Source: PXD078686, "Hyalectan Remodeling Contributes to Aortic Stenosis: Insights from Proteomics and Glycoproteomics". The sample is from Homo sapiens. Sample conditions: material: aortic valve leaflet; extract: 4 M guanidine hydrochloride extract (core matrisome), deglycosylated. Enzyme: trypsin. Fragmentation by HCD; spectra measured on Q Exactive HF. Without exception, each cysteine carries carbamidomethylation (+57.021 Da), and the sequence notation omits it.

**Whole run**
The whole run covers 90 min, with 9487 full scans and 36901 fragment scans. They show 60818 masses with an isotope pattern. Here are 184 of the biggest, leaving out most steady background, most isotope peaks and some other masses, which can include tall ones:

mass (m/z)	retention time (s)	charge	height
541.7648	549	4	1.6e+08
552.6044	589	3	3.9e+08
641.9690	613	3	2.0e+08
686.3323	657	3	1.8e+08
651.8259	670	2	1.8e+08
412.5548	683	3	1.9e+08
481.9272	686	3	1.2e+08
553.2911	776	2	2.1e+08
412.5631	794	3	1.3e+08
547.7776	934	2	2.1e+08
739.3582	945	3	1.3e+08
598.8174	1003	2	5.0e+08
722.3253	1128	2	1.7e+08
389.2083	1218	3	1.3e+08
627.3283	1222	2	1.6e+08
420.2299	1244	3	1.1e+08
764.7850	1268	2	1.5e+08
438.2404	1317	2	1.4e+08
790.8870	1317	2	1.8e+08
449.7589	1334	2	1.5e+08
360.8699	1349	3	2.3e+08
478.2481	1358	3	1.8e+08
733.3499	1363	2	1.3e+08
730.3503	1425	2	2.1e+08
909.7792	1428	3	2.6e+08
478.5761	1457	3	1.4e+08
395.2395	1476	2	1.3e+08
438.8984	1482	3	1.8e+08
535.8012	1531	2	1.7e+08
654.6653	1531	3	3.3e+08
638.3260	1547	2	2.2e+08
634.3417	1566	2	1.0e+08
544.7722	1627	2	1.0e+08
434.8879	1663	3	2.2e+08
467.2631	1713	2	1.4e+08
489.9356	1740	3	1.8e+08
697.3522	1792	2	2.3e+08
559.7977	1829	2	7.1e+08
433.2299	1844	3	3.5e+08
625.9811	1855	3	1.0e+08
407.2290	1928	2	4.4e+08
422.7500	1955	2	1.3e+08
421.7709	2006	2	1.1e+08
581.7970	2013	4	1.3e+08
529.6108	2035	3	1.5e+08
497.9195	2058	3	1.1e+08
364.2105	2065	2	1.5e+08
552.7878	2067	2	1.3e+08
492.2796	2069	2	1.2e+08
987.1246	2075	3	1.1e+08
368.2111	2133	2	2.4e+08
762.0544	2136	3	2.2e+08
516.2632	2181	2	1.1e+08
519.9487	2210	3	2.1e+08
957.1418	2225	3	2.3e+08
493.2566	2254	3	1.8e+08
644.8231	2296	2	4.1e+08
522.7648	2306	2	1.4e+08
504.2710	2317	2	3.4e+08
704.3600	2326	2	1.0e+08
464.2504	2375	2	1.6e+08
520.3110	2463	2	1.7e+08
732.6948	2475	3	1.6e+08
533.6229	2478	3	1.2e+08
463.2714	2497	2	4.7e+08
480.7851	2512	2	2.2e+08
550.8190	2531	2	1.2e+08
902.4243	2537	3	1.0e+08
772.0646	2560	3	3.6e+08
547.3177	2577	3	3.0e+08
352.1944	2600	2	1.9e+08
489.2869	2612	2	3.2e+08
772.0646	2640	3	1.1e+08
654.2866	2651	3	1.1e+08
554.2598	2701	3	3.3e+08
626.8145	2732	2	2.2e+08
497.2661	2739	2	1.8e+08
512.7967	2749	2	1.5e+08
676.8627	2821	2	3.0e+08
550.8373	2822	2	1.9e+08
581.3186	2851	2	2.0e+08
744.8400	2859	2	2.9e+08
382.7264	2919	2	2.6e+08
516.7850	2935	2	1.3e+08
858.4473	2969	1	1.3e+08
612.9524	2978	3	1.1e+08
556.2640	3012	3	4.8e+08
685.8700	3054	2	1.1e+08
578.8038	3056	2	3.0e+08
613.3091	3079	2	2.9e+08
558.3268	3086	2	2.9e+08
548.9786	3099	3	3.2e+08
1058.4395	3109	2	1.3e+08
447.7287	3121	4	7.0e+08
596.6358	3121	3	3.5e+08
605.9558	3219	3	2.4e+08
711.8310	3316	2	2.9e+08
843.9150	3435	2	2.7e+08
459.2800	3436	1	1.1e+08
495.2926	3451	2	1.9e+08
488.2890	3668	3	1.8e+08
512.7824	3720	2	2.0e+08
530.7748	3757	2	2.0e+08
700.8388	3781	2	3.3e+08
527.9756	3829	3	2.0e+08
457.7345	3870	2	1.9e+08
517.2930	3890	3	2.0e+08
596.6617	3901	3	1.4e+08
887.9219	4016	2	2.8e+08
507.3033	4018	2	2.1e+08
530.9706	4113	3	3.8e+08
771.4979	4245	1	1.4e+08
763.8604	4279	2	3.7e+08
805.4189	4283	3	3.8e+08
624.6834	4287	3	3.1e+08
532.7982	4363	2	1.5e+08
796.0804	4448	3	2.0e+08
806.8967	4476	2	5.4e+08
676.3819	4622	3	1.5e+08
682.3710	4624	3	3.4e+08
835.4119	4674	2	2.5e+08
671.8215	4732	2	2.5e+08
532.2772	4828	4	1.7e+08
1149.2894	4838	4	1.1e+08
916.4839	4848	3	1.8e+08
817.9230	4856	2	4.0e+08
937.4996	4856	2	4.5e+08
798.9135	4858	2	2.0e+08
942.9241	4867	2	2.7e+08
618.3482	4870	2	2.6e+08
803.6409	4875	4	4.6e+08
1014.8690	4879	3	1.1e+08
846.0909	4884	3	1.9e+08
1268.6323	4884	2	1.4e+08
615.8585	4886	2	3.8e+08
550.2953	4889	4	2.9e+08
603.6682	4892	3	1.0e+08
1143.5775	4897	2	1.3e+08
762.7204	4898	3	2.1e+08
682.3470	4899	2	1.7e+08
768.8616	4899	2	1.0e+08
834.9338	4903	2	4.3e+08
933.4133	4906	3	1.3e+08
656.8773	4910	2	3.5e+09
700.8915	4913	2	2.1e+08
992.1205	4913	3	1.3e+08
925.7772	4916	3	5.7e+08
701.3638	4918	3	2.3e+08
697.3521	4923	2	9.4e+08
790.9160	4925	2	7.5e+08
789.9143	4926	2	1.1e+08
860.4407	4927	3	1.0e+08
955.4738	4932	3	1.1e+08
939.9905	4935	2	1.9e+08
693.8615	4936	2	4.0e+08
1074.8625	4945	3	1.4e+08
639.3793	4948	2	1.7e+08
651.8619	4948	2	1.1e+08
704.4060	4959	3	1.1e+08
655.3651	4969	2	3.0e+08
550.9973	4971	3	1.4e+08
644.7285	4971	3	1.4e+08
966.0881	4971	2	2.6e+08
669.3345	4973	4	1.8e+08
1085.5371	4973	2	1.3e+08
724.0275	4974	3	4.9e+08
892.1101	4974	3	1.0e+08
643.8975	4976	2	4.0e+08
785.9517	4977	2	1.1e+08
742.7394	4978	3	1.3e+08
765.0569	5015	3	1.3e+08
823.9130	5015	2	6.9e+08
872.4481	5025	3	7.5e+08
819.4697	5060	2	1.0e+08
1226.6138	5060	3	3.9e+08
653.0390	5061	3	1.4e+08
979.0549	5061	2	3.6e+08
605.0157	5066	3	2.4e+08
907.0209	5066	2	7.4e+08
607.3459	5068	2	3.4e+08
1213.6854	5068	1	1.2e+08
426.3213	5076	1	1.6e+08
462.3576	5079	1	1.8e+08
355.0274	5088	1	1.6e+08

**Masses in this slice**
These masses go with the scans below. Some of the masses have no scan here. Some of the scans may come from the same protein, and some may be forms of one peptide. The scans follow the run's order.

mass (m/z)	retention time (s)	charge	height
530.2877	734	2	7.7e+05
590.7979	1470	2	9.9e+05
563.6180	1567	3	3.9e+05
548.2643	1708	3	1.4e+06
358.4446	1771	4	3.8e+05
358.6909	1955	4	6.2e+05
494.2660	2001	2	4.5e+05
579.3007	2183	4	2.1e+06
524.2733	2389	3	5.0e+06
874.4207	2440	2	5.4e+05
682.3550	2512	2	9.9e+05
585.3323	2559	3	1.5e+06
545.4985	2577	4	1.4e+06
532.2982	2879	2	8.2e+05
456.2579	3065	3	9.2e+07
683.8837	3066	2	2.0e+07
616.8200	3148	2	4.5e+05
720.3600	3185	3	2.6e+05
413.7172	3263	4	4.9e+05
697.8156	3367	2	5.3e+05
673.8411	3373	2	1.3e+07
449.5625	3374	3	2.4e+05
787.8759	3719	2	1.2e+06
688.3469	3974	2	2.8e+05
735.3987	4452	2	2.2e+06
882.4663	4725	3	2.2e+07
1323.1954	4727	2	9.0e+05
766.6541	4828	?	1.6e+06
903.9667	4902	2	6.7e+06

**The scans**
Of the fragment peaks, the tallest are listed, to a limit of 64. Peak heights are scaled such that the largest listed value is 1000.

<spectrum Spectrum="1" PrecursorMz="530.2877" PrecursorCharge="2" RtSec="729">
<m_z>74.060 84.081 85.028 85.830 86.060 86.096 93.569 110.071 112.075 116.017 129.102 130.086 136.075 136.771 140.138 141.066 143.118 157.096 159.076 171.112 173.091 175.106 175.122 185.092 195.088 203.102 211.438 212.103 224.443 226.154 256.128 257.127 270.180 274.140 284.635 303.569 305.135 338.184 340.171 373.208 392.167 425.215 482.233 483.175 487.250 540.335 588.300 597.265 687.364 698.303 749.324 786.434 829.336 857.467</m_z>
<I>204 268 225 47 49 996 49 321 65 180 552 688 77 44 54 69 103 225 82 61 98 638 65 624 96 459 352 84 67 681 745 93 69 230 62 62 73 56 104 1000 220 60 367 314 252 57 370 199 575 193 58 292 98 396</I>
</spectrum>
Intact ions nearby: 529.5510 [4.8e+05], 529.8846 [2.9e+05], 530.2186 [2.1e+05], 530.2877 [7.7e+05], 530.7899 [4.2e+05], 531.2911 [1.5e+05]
Best match: TTAVVTNPKE
Estimated confidence: 99%
Assigned peaks: 487.250 [y4], 588.300 [y5], 786.434 [y7], 857.467 [y8], 203.102 [b2], 274.140 [b3], 373.208 [b4], 687.364 [b7], 185.092 [b2-H2O], 256.128 [b3-H2O], 74.060 [a1], 175.106 [a2], 143.118 [AV-CO internal], 171.112 [AV internal], 173.091 [TA internal], 212.103 [NP internal], 226.154 [PK internal], 270.180 [AVV internal], 84.081 [imm(K-NH3)]

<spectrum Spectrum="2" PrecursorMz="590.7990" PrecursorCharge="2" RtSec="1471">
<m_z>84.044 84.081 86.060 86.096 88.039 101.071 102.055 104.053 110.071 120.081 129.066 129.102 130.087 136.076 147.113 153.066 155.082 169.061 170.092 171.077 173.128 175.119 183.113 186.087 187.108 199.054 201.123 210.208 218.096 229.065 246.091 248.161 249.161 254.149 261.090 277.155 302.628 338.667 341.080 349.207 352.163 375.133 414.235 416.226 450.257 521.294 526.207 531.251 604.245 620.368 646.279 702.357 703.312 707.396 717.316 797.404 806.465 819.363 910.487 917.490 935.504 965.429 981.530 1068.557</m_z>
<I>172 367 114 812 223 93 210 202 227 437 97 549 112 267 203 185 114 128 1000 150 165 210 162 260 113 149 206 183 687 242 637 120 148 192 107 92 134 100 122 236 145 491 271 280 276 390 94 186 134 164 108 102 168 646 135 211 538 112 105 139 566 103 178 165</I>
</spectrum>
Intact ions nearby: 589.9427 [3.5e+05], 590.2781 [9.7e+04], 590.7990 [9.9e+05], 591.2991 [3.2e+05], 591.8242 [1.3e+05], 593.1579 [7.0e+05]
Best match: NMEVSVATTTK
Estimated confidence: 99%
Assigned peaks: 147.113 [y1], 248.161 [y2], 349.207 [y3], 450.257 [y4], 521.294 [y5], 620.368 [y6], 707.396 [y7], 806.465 [y8], 935.504 [y9], 246.091 [b2], 375.133 [b3], 129.102 [y1-H2O], 130.087 [y1-NH3], 917.490 [y9-H2O], 229.065 [b2-NH3], 218.096 [a2], 84.044 [imm(E-H2O)], 84.081 [imm(K-NH3)], 102.055 [imm(E)], 104.053 [imm(M)]

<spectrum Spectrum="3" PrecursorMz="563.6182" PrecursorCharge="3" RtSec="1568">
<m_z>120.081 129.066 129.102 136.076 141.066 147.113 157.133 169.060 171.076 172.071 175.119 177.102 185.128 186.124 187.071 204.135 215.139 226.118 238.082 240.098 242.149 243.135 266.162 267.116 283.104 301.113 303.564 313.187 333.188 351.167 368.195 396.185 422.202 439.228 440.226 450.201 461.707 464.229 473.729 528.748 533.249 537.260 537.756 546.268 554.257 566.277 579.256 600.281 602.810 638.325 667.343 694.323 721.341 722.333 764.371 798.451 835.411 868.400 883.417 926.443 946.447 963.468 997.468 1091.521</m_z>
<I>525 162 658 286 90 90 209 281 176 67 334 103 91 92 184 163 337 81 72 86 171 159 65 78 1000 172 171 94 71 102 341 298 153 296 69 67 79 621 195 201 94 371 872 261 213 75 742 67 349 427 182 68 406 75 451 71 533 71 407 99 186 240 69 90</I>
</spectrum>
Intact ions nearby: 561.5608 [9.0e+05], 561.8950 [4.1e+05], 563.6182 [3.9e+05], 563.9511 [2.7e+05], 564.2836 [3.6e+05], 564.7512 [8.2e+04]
Best match: EGNLAIQQAGKN[+0.9840]MSAR
Estimated confidence: 99%
Assigned peaks: 175.119 [y1], 333.188 [y3], 464.229 [y4], 579.256 [y5], 764.371 [y7], 835.411 [y8], 963.468 [y9], 1091.521 [y10], 546.268 [y10++], 602.810 [y11++], 638.325 [y12++], 187.071 [b2], 301.113 [b3], 946.447 [y9-NH3], 473.729 [y9-NH3++], 537.260 [y10-H2O++], 537.756 [y10-NH3++], 169.060 [b2-H2O], 283.104 [b3-H2O], 396.185 [b4-H2O], 129.066 [AG internal], 157.133 [LA-CO internal], 172.071 [GN internal], 185.128 [LA internal], 186.124 [GK internal], 242.149 [IQ internal], 313.187 [AIQ internal]

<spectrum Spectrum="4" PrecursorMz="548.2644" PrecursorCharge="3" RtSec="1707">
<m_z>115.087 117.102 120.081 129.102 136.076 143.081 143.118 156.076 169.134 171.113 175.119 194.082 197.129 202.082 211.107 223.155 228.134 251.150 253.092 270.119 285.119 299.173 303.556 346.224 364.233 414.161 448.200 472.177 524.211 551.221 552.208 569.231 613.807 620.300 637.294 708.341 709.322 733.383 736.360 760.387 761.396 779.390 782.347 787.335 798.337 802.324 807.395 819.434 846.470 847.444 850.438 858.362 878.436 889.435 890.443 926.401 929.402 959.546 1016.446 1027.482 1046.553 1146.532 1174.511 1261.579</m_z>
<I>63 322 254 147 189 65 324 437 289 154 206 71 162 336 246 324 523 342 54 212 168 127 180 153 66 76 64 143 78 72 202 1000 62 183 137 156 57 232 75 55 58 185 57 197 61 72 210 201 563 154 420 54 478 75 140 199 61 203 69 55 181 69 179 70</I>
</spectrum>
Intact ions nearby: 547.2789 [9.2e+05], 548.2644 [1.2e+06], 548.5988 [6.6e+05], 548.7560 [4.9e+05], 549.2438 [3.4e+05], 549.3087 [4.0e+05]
Best match: no reliable match

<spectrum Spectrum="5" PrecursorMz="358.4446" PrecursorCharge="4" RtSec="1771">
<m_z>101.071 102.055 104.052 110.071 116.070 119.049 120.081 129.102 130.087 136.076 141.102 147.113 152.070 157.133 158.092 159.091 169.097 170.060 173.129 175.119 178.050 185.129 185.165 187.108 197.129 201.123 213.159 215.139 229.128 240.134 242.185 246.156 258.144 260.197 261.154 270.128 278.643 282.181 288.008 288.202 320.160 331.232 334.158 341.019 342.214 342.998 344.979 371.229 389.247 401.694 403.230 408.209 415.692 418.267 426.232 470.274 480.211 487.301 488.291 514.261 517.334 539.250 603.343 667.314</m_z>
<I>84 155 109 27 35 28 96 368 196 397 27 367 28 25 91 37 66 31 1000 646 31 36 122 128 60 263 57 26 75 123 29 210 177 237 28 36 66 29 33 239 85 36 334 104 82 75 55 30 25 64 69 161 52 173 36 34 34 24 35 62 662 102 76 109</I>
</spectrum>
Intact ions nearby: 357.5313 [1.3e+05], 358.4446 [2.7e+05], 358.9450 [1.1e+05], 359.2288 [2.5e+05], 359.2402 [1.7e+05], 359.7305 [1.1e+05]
Best match: RNHMQYEIVIK
Estimated confidence: 99%
Assigned peaks: 147.113 [y1], 260.197 [y2], 408.209 [b3], 539.250 [b4], 270.128 [b4++], 667.314 [b5], 334.158 [b5++], 415.692 [b6++], 480.211 [b7++], 129.102 [y1-H2O], 130.087 [y1-NH3], 242.185 [y2-H2O], 101.071 [imm(Q)], 102.055 [imm(E)], 104.052 [imm(M)], 110.071 [imm(H)], 136.076 [imm(Y)]

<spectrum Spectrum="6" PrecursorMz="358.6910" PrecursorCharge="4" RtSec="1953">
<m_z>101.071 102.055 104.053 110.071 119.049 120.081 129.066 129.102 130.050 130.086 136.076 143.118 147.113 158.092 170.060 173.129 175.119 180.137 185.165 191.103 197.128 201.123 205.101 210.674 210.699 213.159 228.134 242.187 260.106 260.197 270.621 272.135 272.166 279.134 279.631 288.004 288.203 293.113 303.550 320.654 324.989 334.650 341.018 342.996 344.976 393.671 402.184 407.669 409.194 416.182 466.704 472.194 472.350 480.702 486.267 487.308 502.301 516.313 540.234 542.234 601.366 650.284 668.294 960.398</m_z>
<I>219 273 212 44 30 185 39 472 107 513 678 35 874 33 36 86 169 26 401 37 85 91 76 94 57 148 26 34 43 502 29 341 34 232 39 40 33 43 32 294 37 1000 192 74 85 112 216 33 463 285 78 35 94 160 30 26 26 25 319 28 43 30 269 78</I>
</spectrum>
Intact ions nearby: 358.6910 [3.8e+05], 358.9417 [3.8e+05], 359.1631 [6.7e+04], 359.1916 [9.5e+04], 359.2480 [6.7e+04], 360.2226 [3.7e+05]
Relative to scan 5, the neutral mass is about 0.99 Da heavier. Recurring here: scan 5's y1 and y2. Shifted by that mass, divided by the ion's charge: scan 5's b3 to 409.194, b4 to 540.234, b4++ to 270.621, b5 to 668.294, b5++ to 334.650.
Best match: RN[+0.9840]HMQYEIVIK
Estimated confidence: 90%
Assigned peaks: 147.113 [y1], 260.197 [y2], 180.137 [y3++], 472.350 [y4], 272.135 [b2], 409.194 [b3], 205.101 [b3++], 540.234 [b4], 270.621 [b4++], 668.294 [b5], 334.650 [b5++], 416.182 [b6++], 960.398 [b7], 480.702 [b7++], 129.102 [y1-H2O], 130.086 [y1-NH3], 242.187 [y2-H2O], 650.284 [b5-H2O], 407.669 [b6-NH3++], 472.194 [b7-NH3++], 185.165 [IV-CO internal], 213.159 [IV internal], 260.106 [MQ internal], 293.113 [YE internal], 101.071 [imm(Q)], 102.055 [imm(E)], 104.053 [imm(M)], 110.071 [imm(H)], 136.076 [imm(Y)]

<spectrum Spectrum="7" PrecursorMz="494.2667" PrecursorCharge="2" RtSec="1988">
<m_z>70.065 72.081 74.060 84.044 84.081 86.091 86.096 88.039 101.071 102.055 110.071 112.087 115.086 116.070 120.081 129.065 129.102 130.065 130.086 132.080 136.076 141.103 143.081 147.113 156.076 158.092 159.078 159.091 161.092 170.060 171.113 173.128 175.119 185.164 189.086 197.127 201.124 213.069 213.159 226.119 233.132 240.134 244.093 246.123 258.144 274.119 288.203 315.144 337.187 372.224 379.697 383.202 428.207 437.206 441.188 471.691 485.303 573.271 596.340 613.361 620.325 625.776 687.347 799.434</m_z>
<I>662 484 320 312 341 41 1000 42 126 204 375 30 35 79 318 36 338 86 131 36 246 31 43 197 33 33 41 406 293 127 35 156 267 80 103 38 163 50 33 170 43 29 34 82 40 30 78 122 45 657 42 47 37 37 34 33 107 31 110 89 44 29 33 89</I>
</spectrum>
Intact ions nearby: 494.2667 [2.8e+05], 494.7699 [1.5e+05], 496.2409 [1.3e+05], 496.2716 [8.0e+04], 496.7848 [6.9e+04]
Best match: TSWQIPQK
Estimated confidence: 98%
Assigned peaks: 147.113 [y1], 372.224 [y3], 485.303 [y4], 613.361 [y5], 799.434 [y6], 189.086 [b2], 129.102 [y1-H2O], 130.086 [y1-NH3], 258.144 [y2-NH3], 596.340 [y5-NH3], 74.060 [a1], 161.092 [a2], 226.119 [PQ internal], 246.123 [SW-CO internal], 274.119 [SW internal], 315.144 [WQ internal], 70.065 [imm(P)], 84.044 [imm(Q-NH3)], 84.081 [imm(K-NH3)], 86.096 [imm(L/I)], 101.071 [imm(Q)], 159.091 [imm(W)]

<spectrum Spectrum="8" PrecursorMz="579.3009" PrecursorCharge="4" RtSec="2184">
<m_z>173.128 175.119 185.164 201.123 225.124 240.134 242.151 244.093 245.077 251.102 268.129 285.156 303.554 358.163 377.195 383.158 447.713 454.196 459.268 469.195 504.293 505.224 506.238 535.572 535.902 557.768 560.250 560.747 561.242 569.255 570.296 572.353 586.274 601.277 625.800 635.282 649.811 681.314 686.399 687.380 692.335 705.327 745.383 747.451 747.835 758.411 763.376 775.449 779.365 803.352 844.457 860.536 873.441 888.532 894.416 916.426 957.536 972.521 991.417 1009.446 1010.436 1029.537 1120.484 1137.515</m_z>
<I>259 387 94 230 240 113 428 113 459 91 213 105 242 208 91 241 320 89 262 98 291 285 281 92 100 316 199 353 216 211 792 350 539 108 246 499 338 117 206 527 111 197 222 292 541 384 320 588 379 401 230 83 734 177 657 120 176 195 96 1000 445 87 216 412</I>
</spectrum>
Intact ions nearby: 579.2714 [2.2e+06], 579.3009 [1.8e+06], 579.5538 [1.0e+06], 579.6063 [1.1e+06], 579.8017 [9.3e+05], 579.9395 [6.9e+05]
Best match: RTFVLSALQPSPTHSSSNTQR
Estimated confidence: 99%
Assigned peaks: 175.119 [y1], 692.335 [y6], 779.365 [y7], 916.426 [y8], 557.768 [y10++], 601.277 [y11++], 649.811 [y12++], 504.293 [b4], 775.449 [b7], 888.532 [b8], 705.327 [y13-NH3++], 686.399 [b6-H2O], 687.380 [b6-NH3], 747.451 [a7], 860.536 [a8]

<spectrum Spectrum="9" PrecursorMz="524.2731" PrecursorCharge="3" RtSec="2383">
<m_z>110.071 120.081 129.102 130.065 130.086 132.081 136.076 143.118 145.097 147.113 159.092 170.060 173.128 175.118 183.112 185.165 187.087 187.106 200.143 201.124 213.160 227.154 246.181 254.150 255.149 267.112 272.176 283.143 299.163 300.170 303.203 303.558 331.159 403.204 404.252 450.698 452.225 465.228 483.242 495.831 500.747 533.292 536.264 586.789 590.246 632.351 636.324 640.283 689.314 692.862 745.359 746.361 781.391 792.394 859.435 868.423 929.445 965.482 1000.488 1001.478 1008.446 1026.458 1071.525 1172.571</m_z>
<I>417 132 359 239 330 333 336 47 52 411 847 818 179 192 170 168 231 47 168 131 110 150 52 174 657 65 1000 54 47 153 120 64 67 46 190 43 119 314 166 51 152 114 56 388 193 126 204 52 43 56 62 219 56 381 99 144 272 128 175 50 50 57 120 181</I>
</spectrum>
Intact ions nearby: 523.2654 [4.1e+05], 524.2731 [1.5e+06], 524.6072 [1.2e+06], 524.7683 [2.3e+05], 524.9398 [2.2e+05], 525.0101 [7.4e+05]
Best match: WIVTAAHCVETGVK
Estimated confidence: 99%
Assigned peaks: 147.113 [y1], 246.181 [y2], 303.203 [y3], 404.252 [y4], 533.292 [y5], 792.394 [y7], 929.445 [y8], 465.228 [y8++], 1000.488 [y9], 500.747 [y9++], 1071.525 [y10], 536.264 [y10++], 1172.571 [y11], 586.789 [y11++], 636.324 [y12++], 692.862 [y13++], 300.170 [b2], 129.102 [y1-H2O], 130.086 [y1-NH3], 272.176 [a2], 173.128 [VT-CO internal], 183.112 [VT-H2O internal], 185.165 [IV-CO internal], 201.124 [VT internal], 213.160 [IV internal], 110.071 [imm(H)], 159.092 [imm(W)]

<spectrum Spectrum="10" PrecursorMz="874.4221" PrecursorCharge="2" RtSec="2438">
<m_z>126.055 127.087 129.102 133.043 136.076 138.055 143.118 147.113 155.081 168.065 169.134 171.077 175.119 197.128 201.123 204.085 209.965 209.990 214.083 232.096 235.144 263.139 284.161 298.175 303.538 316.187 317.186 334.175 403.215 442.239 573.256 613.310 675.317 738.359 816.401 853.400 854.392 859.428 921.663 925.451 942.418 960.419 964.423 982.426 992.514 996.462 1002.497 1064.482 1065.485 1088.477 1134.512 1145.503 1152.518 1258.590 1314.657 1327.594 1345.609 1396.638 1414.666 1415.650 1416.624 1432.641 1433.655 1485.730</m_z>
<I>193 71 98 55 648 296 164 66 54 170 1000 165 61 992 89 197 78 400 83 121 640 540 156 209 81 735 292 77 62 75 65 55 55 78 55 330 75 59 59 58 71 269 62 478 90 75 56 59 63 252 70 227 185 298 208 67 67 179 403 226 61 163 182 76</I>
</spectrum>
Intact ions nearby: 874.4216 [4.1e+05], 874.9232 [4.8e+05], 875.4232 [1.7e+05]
Best match: VYACEVTHQGLSSPVT
Estimated confidence: 99%
Assigned peaks: 316.187 [y3], 403.215 [y4], 1414.666 [y13], 1485.730 [y14], 263.139 [b2], 334.175 [b3], 960.419 [b8], 1088.477 [b9], 1145.503 [b10], 573.256 [b10++], 1258.590 [b11], 1345.609 [b12], 1432.641 [b13], 201.123 [y2-H2O], 298.175 [y3-H2O], 1396.638 [y13-H2O], 942.418 [b8-H2O], 1327.594 [b12-H2O], 1415.650 [b13-NH3], 235.144 [a2], 169.134 [PV-CO internal], 197.128 [PV internal], 284.161 [SPV internal], 133.043 [imm(C(cam))], 136.076 [imm(Y)], 1433.655 [b13 isotope]

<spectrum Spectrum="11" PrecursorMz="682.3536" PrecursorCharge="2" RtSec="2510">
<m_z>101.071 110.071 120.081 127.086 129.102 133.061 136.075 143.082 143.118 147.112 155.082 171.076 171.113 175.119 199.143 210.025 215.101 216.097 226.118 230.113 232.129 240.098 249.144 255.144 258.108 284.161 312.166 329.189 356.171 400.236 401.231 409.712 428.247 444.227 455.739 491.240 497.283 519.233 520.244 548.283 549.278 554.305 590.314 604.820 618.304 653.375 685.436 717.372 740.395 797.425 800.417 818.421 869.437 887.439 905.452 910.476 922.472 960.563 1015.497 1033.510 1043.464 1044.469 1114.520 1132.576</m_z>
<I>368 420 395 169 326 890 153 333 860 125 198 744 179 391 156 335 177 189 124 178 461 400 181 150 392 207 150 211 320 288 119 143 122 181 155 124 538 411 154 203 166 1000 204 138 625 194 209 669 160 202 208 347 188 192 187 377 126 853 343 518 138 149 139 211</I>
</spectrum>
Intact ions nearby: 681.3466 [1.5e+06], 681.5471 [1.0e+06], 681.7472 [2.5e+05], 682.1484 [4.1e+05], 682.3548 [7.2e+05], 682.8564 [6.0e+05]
Best match: FAHYVVTSQVVN
Estimated confidence: 99%
Assigned peaks: 133.061 [y1], 232.129 [y2], 356.171 [b3], 519.233 [b4], 618.304 [b5], 717.372 [b6], 818.421 [b7], 409.712 [b7++], 905.452 [b8], 1033.510 [b9], 1132.576 [b10], 215.101 [y2-NH3], 800.417 [b7-H2O], 887.439 [b8-H2O], 444.227 [b8-H2O++], 1015.497 [b9-H2O], 491.240 [a4], 101.071 [imm(Q)], 110.071 [imm(H)], 120.081 [imm(F)], 136.075 [imm(Y)]

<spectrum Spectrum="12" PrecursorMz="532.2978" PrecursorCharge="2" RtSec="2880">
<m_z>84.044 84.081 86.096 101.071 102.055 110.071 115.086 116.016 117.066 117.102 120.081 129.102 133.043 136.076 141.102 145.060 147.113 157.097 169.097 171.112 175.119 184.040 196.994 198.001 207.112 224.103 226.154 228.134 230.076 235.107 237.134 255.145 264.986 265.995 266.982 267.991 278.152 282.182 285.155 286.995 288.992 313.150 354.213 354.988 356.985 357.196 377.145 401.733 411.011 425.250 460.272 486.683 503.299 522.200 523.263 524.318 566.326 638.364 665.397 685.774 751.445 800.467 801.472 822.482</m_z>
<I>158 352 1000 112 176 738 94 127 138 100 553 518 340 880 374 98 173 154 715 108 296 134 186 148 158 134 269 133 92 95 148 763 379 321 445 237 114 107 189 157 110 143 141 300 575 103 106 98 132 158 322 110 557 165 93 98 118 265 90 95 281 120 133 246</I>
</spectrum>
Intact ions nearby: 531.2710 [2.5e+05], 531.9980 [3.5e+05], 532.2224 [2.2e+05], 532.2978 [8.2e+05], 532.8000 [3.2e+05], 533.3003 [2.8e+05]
Best match: GSPAINVAVHV
Estimated confidence: 99%
Assigned peaks: 255.145 [y2], 354.213 [y3], 425.250 [y4], 524.318 [y5], 638.364 [y6], 751.445 [y7], 822.482 [y8], 460.272 [y9++], 145.060 [b2], 313.150 [b4], 237.134 [y2-H2O], 224.103 [b3-H2O], 117.066 [a2], 285.155 [a4], 282.182 [PAI internal], 566.326 [PAINVA internal], 86.096 [imm(L/I)], 110.071 [imm(H)]

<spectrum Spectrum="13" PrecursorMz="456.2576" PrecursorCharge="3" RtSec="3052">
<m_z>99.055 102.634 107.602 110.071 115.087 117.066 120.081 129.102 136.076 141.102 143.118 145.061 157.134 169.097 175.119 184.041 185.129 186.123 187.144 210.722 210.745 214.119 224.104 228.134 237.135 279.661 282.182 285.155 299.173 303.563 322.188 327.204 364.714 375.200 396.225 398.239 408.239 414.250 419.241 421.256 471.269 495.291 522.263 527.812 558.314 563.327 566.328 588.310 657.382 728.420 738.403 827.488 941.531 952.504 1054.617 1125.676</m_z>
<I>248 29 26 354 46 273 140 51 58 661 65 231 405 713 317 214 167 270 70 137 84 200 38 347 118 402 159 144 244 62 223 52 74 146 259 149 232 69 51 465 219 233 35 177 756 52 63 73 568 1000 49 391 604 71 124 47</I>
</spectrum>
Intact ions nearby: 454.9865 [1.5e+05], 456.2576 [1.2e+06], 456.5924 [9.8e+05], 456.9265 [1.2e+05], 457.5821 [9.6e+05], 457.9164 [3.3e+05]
Against scan 12, this peptide measures about 303.17 Da heavier. Recurring here: that scan's b2. Moved by the same mass: scan 12's y2 to 558.314 (y4 here), y3 to 657.382 (y5 here), y4 to 728.420 (y6 here), y5 to 827.488 (y7 here), y6 to 941.531 (y8 here).
Best match: GSPAINVAVHVFR
Estimated confidence: 99%
Assigned peaks: 175.119 [y1], 322.188 [y2], 421.256 [y3], 558.314 [y4], 279.661 [y4++], 657.382 [y5], 728.420 [y6], 364.714 [y6++], 827.488 [y7], 414.250 [y7++], 941.531 [y8], 471.269 [y8++], 1054.617 [y9], 527.812 [y9++], 563.327 [y10++], 408.239 [y11+++], 145.061 [b2], 224.104 [b3-H2O], 522.263 [b6-H2O], 588.310 [b12-NH3++], 117.066 [a2], 214.119 [a3], 141.102 [PA-CO internal], 157.134 [AI-CO internal], 169.097 [PA internal], 185.129 [AI internal], 228.134 [IN internal], 237.135 [VH internal], 282.182 [PAI internal], 285.155 [NVA internal], 299.173 [AIN internal], 327.204 [INV internal], 396.225 [PAIN internal], 398.239 [AINV internal], 495.291 [PAINV internal], 566.328 [PAINVA internal], 110.071 [imm(H)], 120.081 [imm(F)]

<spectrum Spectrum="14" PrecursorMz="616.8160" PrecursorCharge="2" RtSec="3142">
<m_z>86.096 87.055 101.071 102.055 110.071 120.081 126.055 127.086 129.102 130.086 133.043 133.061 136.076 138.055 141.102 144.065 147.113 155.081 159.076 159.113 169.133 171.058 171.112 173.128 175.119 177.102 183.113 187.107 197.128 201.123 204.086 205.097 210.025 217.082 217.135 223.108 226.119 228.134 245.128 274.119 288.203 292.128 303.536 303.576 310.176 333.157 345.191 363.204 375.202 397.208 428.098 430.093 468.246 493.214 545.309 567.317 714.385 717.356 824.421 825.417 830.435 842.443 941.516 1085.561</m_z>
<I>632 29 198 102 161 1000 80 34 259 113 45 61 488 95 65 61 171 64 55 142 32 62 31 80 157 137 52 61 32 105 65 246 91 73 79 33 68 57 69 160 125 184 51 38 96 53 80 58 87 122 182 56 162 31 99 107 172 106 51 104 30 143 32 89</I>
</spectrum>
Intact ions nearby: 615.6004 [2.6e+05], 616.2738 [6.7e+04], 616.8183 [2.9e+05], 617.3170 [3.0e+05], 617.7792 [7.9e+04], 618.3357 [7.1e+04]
Best match: FGSVQFVASYK
Estimated confidence: 90%
Assigned peaks: 147.113 [y1], 310.176 [y2], 397.208 [y3], 468.246 [y4], 567.317 [y5], 714.385 [y6], 842.443 [y7], 941.516 [y8], 1085.561 [y10], 205.097 [b2], 292.128 [b3], 129.102 [y1-H2O], 130.086 [y1-NH3], 825.417 [y7-NH3], 274.119 [b3-H2O], 177.102 [a2], 159.076 [AS internal], 159.113 [SV-CO internal], 171.112 [VA internal], 187.107 [SV internal], 228.134 [VQ internal], 375.202 [VQF internal], 101.071 [imm(Q)], 120.081 [imm(F)], 136.076 [imm(Y)]

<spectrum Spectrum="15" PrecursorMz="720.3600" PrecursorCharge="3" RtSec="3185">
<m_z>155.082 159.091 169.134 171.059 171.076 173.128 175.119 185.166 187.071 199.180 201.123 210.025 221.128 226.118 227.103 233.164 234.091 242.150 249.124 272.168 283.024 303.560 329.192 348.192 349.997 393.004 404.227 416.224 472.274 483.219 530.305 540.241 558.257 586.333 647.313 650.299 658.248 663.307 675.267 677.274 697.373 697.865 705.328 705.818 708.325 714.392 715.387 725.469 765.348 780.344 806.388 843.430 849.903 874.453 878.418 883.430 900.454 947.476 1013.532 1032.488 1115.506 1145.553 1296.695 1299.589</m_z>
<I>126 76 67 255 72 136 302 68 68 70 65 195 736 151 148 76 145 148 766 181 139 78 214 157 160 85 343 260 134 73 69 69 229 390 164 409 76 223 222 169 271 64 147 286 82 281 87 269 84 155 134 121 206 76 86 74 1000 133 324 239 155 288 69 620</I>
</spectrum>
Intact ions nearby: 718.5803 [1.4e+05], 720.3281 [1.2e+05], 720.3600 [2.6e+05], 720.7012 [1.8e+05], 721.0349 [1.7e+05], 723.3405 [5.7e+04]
Best match: TFVLSALQPSPTHSSSN[+0.9840]TQR
Estimated confidence: 85%
Assigned peaks: 175.119 [y1], 404.227 [y3], 780.344 [y7], 1115.506 [y10], 558.257 [y10++], 1299.589 [y12], 650.299 [y12++], 806.388 [y15++], 849.903 [y16++], 249.124 [b2], 348.192 [b3], 705.328 [y13-H2O++], 705.818 [y13-NH3++], 947.476 [y18-NH3++], 221.128 [a2]

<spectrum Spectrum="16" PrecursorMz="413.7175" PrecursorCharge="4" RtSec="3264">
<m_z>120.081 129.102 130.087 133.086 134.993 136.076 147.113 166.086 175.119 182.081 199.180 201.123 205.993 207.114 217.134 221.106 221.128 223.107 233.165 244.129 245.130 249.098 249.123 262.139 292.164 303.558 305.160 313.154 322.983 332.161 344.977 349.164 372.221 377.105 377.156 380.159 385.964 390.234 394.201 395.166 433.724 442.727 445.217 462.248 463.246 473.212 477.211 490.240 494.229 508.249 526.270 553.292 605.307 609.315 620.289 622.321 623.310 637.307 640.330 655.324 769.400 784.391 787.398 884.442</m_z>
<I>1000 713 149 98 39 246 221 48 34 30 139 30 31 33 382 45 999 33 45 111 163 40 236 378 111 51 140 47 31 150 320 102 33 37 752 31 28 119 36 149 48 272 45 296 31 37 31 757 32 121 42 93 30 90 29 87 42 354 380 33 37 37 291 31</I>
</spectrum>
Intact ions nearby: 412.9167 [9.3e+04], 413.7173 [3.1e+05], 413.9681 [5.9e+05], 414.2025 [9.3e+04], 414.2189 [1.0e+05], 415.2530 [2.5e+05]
Best match: EQHLFLPFSYKN[+0.9840]K
Estimated confidence: 99%
Assigned peaks: 147.113 [y1], 262.139 [y2], 390.234 [y3], 553.292 [y4], 640.330 [y5], 787.398 [y6], 394.201 [y6++], 884.442 [y7], 442.727 [y7++], 395.166 [b3], 508.249 [b4], 655.324 [b5], 129.102 [y1-H2O], 130.087 [y1-NH3], 244.129 [y2-H2O], 372.221 [y3-H2O], 622.321 [y5-H2O], 623.310 [y5-NH3], 433.724 [y7-H2O++], 377.156 [b3-H2O], 490.240 [b4-H2O], 637.307 [b5-H2O], 217.134 [PF-CO internal], 245.130 [PF internal], 292.164 [YK internal], 332.161 [PFS internal], 120.081 [imm(F)], 136.076 [imm(Y)]

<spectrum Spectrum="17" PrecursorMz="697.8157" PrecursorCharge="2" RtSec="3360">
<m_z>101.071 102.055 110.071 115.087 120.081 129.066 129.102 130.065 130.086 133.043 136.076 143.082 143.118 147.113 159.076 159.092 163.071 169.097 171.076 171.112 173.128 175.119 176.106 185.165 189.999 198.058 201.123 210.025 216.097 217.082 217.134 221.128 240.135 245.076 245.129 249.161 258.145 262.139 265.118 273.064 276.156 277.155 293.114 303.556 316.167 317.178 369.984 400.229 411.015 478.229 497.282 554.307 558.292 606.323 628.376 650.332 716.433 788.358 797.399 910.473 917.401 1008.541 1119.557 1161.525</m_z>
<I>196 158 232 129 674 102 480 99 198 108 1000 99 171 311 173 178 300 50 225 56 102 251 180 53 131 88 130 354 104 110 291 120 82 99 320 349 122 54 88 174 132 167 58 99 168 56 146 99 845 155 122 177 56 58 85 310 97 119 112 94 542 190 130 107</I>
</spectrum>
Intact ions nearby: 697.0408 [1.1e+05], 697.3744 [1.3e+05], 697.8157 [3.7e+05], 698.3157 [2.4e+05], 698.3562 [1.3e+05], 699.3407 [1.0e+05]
Best match: KAADDTWEPFASG
Estimated confidence: 80%
Assigned peaks: 163.071 [y2], 478.229 [y5], 788.358 [b7], 917.401 [b8], 1161.525 [b10], 216.097 [y3-H2O], 102.055 [imm(E)], 120.081 [imm(F)], 159.092 [imm(W)]

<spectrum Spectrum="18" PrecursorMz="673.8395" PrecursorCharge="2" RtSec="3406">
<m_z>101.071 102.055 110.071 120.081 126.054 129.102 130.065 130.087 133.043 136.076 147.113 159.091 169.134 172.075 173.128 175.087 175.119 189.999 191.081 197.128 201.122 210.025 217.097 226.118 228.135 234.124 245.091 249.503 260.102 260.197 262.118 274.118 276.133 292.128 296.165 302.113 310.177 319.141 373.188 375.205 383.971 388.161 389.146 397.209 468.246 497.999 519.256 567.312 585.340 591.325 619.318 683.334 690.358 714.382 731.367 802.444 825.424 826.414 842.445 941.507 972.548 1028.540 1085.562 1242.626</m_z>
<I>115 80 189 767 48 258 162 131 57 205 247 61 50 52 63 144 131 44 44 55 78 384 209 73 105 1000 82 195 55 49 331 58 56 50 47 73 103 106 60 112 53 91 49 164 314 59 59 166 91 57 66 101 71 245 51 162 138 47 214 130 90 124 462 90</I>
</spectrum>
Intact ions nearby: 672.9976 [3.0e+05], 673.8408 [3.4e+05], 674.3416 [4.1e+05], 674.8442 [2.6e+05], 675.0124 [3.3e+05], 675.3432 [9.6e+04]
Compared with scan 14, the neutral mass is about 114.05 Da heavier. Shared peaks include that scan's y2, y3, y4, y5, y6, y7, y8 and y10. Shifted by that mass: scan 14's b2 to 319.141 (b3 here).
Best match: NFGSVQFVASYK
Estimated confidence: 99%
Assigned peaks: 147.113 [y1], 310.177 [y2], 397.209 [y3], 468.246 [y4], 567.312 [y5], 714.382 [y6], 842.445 [y7], 941.507 [y8], 1028.540 [y9], 1085.562 [y10], 262.118 [b2], 319.141 [b3], 129.102 [y1-H2O], 130.087 [y1-NH3], 825.424 [y7-NH3], 245.091 [b2-NH3], 302.113 [b3-NH3], 388.161 [b4-H2O], 389.146 [b4-NH3], 234.124 [a2], 228.135 [VQ internal], 274.118 [FGS-H2O internal], 276.133 [QF internal], 292.128 [FGS internal], 375.205 [VQF internal], 101.071 [imm(Q)], 120.081 [imm(F)], 136.076 [imm(Y)]

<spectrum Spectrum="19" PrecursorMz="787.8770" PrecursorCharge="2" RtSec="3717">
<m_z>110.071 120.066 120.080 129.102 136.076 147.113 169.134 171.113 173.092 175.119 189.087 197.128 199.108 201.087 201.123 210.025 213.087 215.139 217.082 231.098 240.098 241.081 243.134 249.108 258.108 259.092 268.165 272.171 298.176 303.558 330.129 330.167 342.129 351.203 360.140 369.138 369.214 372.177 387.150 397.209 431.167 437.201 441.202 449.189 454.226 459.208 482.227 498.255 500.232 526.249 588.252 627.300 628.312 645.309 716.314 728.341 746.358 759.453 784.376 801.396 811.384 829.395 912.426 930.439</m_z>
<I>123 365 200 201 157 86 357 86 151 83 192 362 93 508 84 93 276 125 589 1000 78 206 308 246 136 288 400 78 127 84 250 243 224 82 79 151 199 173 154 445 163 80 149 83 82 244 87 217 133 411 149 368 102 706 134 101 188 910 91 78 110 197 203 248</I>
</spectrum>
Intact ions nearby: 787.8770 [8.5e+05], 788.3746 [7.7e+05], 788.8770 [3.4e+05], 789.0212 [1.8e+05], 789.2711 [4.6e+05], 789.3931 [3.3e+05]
Best match: SELEEQLTPVAEET
Estimated confidence: 99%
Assigned peaks: 120.066 [y1], 249.108 [y2], 449.189 [y4], 645.309 [y6], 746.358 [y7], 217.082 [b2], 330.167 [b3], 459.208 [b4], 588.252 [b5], 716.314 [b6], 829.395 [b7], 930.439 [b8], 231.098 [y2-H2O], 360.140 [y3-H2O], 627.300 [y6-H2O], 728.341 [y7-H2O], 441.202 [b4-H2O], 811.384 [b7-H2O], 912.426 [b8-H2O], 189.087 [a2], 801.396 [a7], 268.165 [PVA internal], 298.176 [TPV internal], 330.129 [AEE internal], 369.138 [EEQ-H2O internal], 369.214 [TPVA internal], 372.177 [ELE internal], 387.150 [EEQ internal], 397.209 [PVAE internal], 500.232 [LEEQ internal], 526.249 [PVAEE internal]

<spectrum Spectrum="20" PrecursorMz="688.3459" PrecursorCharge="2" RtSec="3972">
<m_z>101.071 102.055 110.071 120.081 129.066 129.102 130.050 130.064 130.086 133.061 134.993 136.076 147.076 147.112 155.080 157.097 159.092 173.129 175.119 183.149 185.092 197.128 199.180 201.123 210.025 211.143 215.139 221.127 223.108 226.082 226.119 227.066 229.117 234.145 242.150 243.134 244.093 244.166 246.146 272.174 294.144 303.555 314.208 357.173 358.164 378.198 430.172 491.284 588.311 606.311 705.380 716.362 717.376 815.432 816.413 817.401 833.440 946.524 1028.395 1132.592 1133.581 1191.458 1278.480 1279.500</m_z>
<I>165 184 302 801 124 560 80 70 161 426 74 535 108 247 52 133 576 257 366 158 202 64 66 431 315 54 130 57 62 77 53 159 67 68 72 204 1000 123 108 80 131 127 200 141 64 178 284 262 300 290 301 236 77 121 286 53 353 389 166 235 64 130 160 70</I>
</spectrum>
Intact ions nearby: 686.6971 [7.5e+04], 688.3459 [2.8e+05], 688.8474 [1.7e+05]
Best match: DQWLQVDLGSSK
Estimated confidence: 99%
Assigned peaks: 147.112 [y1], 234.145 [y2], 378.198 [y4], 491.284 [y5], 606.311 [y6], 705.380 [y7], 833.440 [y8], 946.524 [y9], 1132.592 [y10], 244.093 [b2], 430.172 [b3], 129.102 [y1-H2O], 130.086 [y1-NH3], 815.432 [y8-H2O], 816.413 [y8-NH3], 226.082 [b2-H2O], 227.066 [b2-NH3], 101.071 [imm(Q)], 159.092 [imm(W)]

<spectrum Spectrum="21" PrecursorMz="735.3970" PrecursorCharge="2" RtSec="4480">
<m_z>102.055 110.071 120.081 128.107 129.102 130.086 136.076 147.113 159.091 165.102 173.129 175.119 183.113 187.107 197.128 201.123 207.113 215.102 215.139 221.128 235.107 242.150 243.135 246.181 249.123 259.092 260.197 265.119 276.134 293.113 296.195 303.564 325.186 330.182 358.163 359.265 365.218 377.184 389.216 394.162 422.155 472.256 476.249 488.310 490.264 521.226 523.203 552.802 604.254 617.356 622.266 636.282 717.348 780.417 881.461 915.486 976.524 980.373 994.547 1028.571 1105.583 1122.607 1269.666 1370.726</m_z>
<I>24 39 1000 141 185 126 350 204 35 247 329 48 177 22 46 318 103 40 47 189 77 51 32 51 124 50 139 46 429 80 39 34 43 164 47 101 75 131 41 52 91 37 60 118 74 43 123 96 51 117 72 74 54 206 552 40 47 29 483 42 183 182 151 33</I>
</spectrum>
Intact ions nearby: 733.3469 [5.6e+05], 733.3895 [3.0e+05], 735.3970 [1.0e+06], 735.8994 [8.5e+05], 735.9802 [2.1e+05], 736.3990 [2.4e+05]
Best match: VTFQLTYEEVLK
Estimated confidence: 99%
Assigned peaks: 147.113 [y1], 260.197 [y2], 359.265 [y3], 488.310 [y4], 617.356 [y5], 780.417 [y6], 881.461 [y7], 994.547 [y8], 1122.607 [y9], 1269.666 [y10], 1370.726 [y11], 201.123 [b2], 476.249 [b4], 129.102 [y1-H2O], 130.086 [y1-NH3], 976.524 [y8-H2O], 1105.583 [y9-NH3], 552.802 [y9-H2O++], 183.113 [b2-H2O], 330.182 [b3-H2O], 173.129 [a2], 197.128 [LT-H2O internal], 215.139 [LT internal], 221.128 [TF-CO internal], 242.150 [QL internal], 249.123 [TF internal], 259.092 [EE internal], 265.119 [TY internal], 276.134 [FQ internal], 293.113 [YE internal], 358.163 [EEV internal], 377.184 [TFQ internal], 389.216 [FQL internal], 394.162 [TYE internal], 422.155 [YEE internal], 490.264 [TFQL internal], 521.226 [YEEV internal], 523.203 [TYEE internal], 102.055 [imm(E)], 120.081 [imm(F)], 136.076 [imm(Y)]

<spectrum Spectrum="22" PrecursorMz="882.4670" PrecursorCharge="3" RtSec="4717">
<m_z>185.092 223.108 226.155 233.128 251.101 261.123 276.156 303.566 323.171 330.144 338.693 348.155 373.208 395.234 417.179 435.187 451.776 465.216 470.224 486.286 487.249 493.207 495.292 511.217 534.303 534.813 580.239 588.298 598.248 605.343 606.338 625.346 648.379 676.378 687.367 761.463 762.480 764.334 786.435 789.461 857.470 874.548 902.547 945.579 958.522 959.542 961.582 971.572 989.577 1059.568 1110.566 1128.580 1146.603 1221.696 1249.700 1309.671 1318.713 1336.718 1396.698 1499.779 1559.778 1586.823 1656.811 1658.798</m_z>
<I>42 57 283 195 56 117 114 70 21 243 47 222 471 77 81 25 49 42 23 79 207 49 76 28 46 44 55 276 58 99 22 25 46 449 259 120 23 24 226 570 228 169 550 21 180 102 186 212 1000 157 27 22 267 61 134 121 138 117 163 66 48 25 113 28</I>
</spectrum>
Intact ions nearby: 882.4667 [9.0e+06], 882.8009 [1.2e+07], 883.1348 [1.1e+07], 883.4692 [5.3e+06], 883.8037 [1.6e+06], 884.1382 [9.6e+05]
Compared with scan 1, the neutral mass is about 1585.82 Da heavier. Shared peaks include that scan's y4, y5, y7 and y8.
Best match: RYTIAALLSPYSYSTTAVVTNPKE
Estimated confidence: 99%
Assigned peaks: 276.156 [y2], 373.208 [y3], 487.249 [y4], 588.298 [y5], 687.367 [y6], 786.435 [y7], 857.470 [y8], 958.522 [y9], 1059.568 [y10], 1146.603 [y11], 1309.671 [y12], 1396.698 [y13], 1656.811 [y15], 534.303 [b4], 605.343 [b5], 676.378 [b6], 338.693 [b6++], 789.461 [b7], 395.234 [b7++], 902.547 [b8], 451.776 [b8++], 989.577 [b9], 495.292 [b9++], 1249.700 [b11], 625.346 [b11++], 1336.718 [b12], 1499.779 [b13], 1586.823 [b14], 470.224 [y4-NH3], 1128.580 [y11-H2O], 971.572 [b9-H2O], 486.286 [b9-H2O++], 534.813 [b10-H2O++], 1318.713 [b12-H2O], 648.379 [a6], 761.463 [a7], 874.548 [a8], 961.582 [a9], 1221.696 [a11], 185.092 [SP internal], 223.108 [YS-CO internal], 226.155 [PK internal], 233.128 [PY-CO internal], 251.101 [YS internal], 261.123 [PY internal], 330.144 [SPY-H2O internal], 348.155 [SPY internal], 435.187 [SPYS internal], 511.217 [PYSY internal], 598.248 [PYSYS internal]

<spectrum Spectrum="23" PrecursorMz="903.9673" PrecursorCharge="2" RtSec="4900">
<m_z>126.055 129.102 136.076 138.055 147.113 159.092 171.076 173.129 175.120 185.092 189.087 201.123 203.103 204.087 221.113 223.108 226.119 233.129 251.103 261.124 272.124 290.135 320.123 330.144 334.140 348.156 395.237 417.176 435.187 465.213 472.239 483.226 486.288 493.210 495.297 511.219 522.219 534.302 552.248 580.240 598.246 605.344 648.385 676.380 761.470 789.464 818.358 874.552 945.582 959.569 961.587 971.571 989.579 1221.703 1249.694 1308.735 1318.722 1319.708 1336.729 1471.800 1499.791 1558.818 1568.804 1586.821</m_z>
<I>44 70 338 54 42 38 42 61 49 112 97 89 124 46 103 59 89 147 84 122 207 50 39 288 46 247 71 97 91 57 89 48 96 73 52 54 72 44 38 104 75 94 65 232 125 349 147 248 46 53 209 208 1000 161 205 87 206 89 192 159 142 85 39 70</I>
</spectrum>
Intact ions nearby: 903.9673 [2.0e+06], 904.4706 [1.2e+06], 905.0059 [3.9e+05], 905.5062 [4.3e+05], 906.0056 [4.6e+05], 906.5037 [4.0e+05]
Relative to scan 22, this peptide measures about 838.46 Da lighter. Recurring here: scan 22's b6, b7, b9, b9++, b11, b12, b13 and b14. Moved by the same mass: that scan's y10 to 221.113 (y2 here), y15 to 818.358 (y7 here).
Best match: RYTIAALLSPYSYSTT
Estimated confidence: 99%
Assigned peaks: 221.113 [y2], 818.358 [y7], 534.302 [b4], 605.344 [b5], 676.380 [b6], 789.464 [b7], 989.579 [b9], 495.297 [b9++], 1249.694 [b11], 1336.729 [b12], 1499.791 [b13], 1586.821 [b14], 203.103 [y2-H2O], 290.135 [y3-H2O], 971.571 [b9-H2O], 486.288 [b9-H2O++], 1318.722 [b12-H2O], 1319.708 [b12-NH3], 1568.804 [b14-H2O], 648.385 [a6], 761.470 [a7], 961.587 [a9], 1221.703 [a11], 1308.735 [a12], 1471.800 [a13], 171.076 [ST-H2O internal], 173.129 [LS-CO internal], 185.092 [SP internal], 189.087 [ST internal], 201.123 [LS internal], 223.108 [YS-CO internal], 233.129 [PY-CO internal], 251.103 [YS internal], 261.124 [PY internal], 330.144 [SPY-H2O internal], 348.156 [SPY internal], 435.187 [SPYS internal], 511.219 [PYSY internal], 136.076 [imm(Y)]

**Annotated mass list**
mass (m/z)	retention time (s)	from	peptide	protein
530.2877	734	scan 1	TTAVVTNPKE	TTR
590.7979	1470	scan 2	NMEVSVATTTK	APOB
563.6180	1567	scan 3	EGNLAIQQAGKN[+0.9840]MSAR	PCOLCE2
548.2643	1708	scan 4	unknown	-
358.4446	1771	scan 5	RNHMQYEIVIK	ITIH1
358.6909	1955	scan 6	RN[+0.9840]HMQYEIVIK	ITIH1
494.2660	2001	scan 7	TSWQIPQK	CCL18
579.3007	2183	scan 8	RTFVLSALQPSPTHSSSNTQR	ITIH1
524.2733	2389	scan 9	WIVTAAHCVETGVK	F9
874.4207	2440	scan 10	VYACEVTHQGLSSPVT	Immunoglobulin kappa light chain (P0DOX7) (or a close relative)
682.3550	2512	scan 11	FAHYVVTSQVVN	ITIH1
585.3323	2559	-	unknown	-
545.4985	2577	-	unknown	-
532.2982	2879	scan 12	GSPAINVAVHV	TTR
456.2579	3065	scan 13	GSPAINVAVHVFR	TTR
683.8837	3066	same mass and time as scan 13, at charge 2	GSPAINVAVHVFR	TTR
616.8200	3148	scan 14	FGSVQFVASYK	MFGE8
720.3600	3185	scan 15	TFVLSALQPSPTHSSSN[+0.9840]TQR	ITIH1
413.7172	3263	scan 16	EQHLFLPFSYKN[+0.9840]K	APOB
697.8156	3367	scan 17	KAADDTWEPFASG (uncertain)	TTR, if the peptide is right
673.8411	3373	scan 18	NFGSVQFVASYK	MFGE8
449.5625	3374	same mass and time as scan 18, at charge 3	NFGSVQFVASYK	MFGE8
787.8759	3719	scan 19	SELEEQLTPVAEET	APOE
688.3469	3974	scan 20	DQWLQVDLGSSK	MFGE8
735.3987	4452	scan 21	VTFQLTYEEVLK	ITIH1
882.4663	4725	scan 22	RYTIAALLSPYSYSTTAVVTNPKE	TTR
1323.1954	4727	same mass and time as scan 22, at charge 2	RYTIAALLSPYSYSTTAVVTNPKE	TTR
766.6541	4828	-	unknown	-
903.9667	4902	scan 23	RYTIAALLSPYSYSTT	TTR

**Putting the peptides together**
- Scans 1, 12, 13, 22 and 23: 5 peptides of Transthyretin (TTR, P02766). These scans cover residues 42-54 and 124-147 of its 147 residues. Scan 17 may belong here too.
- Scans 2 and 16: 2 peptides of Apolipoprotein B-100 (APOB, P04114). These scans cover residues 263-275 and 3420-3430 of its 4563 residues.
- Scans 5, 6, 8, 11, 15 and 21: 5 peptides of Inter-alpha-trypsin inhibitor heavy chain H1 (ITIH1, P19827). These scans cover residues 66-77, 158-180 and 641-661 of its 911 residues.
- Scans 14, 18 and 20: 3 peptides of Lactadherin (MFGE8, Q08431). These scans cover residues 286-297 and 309-320 of its 387 residues.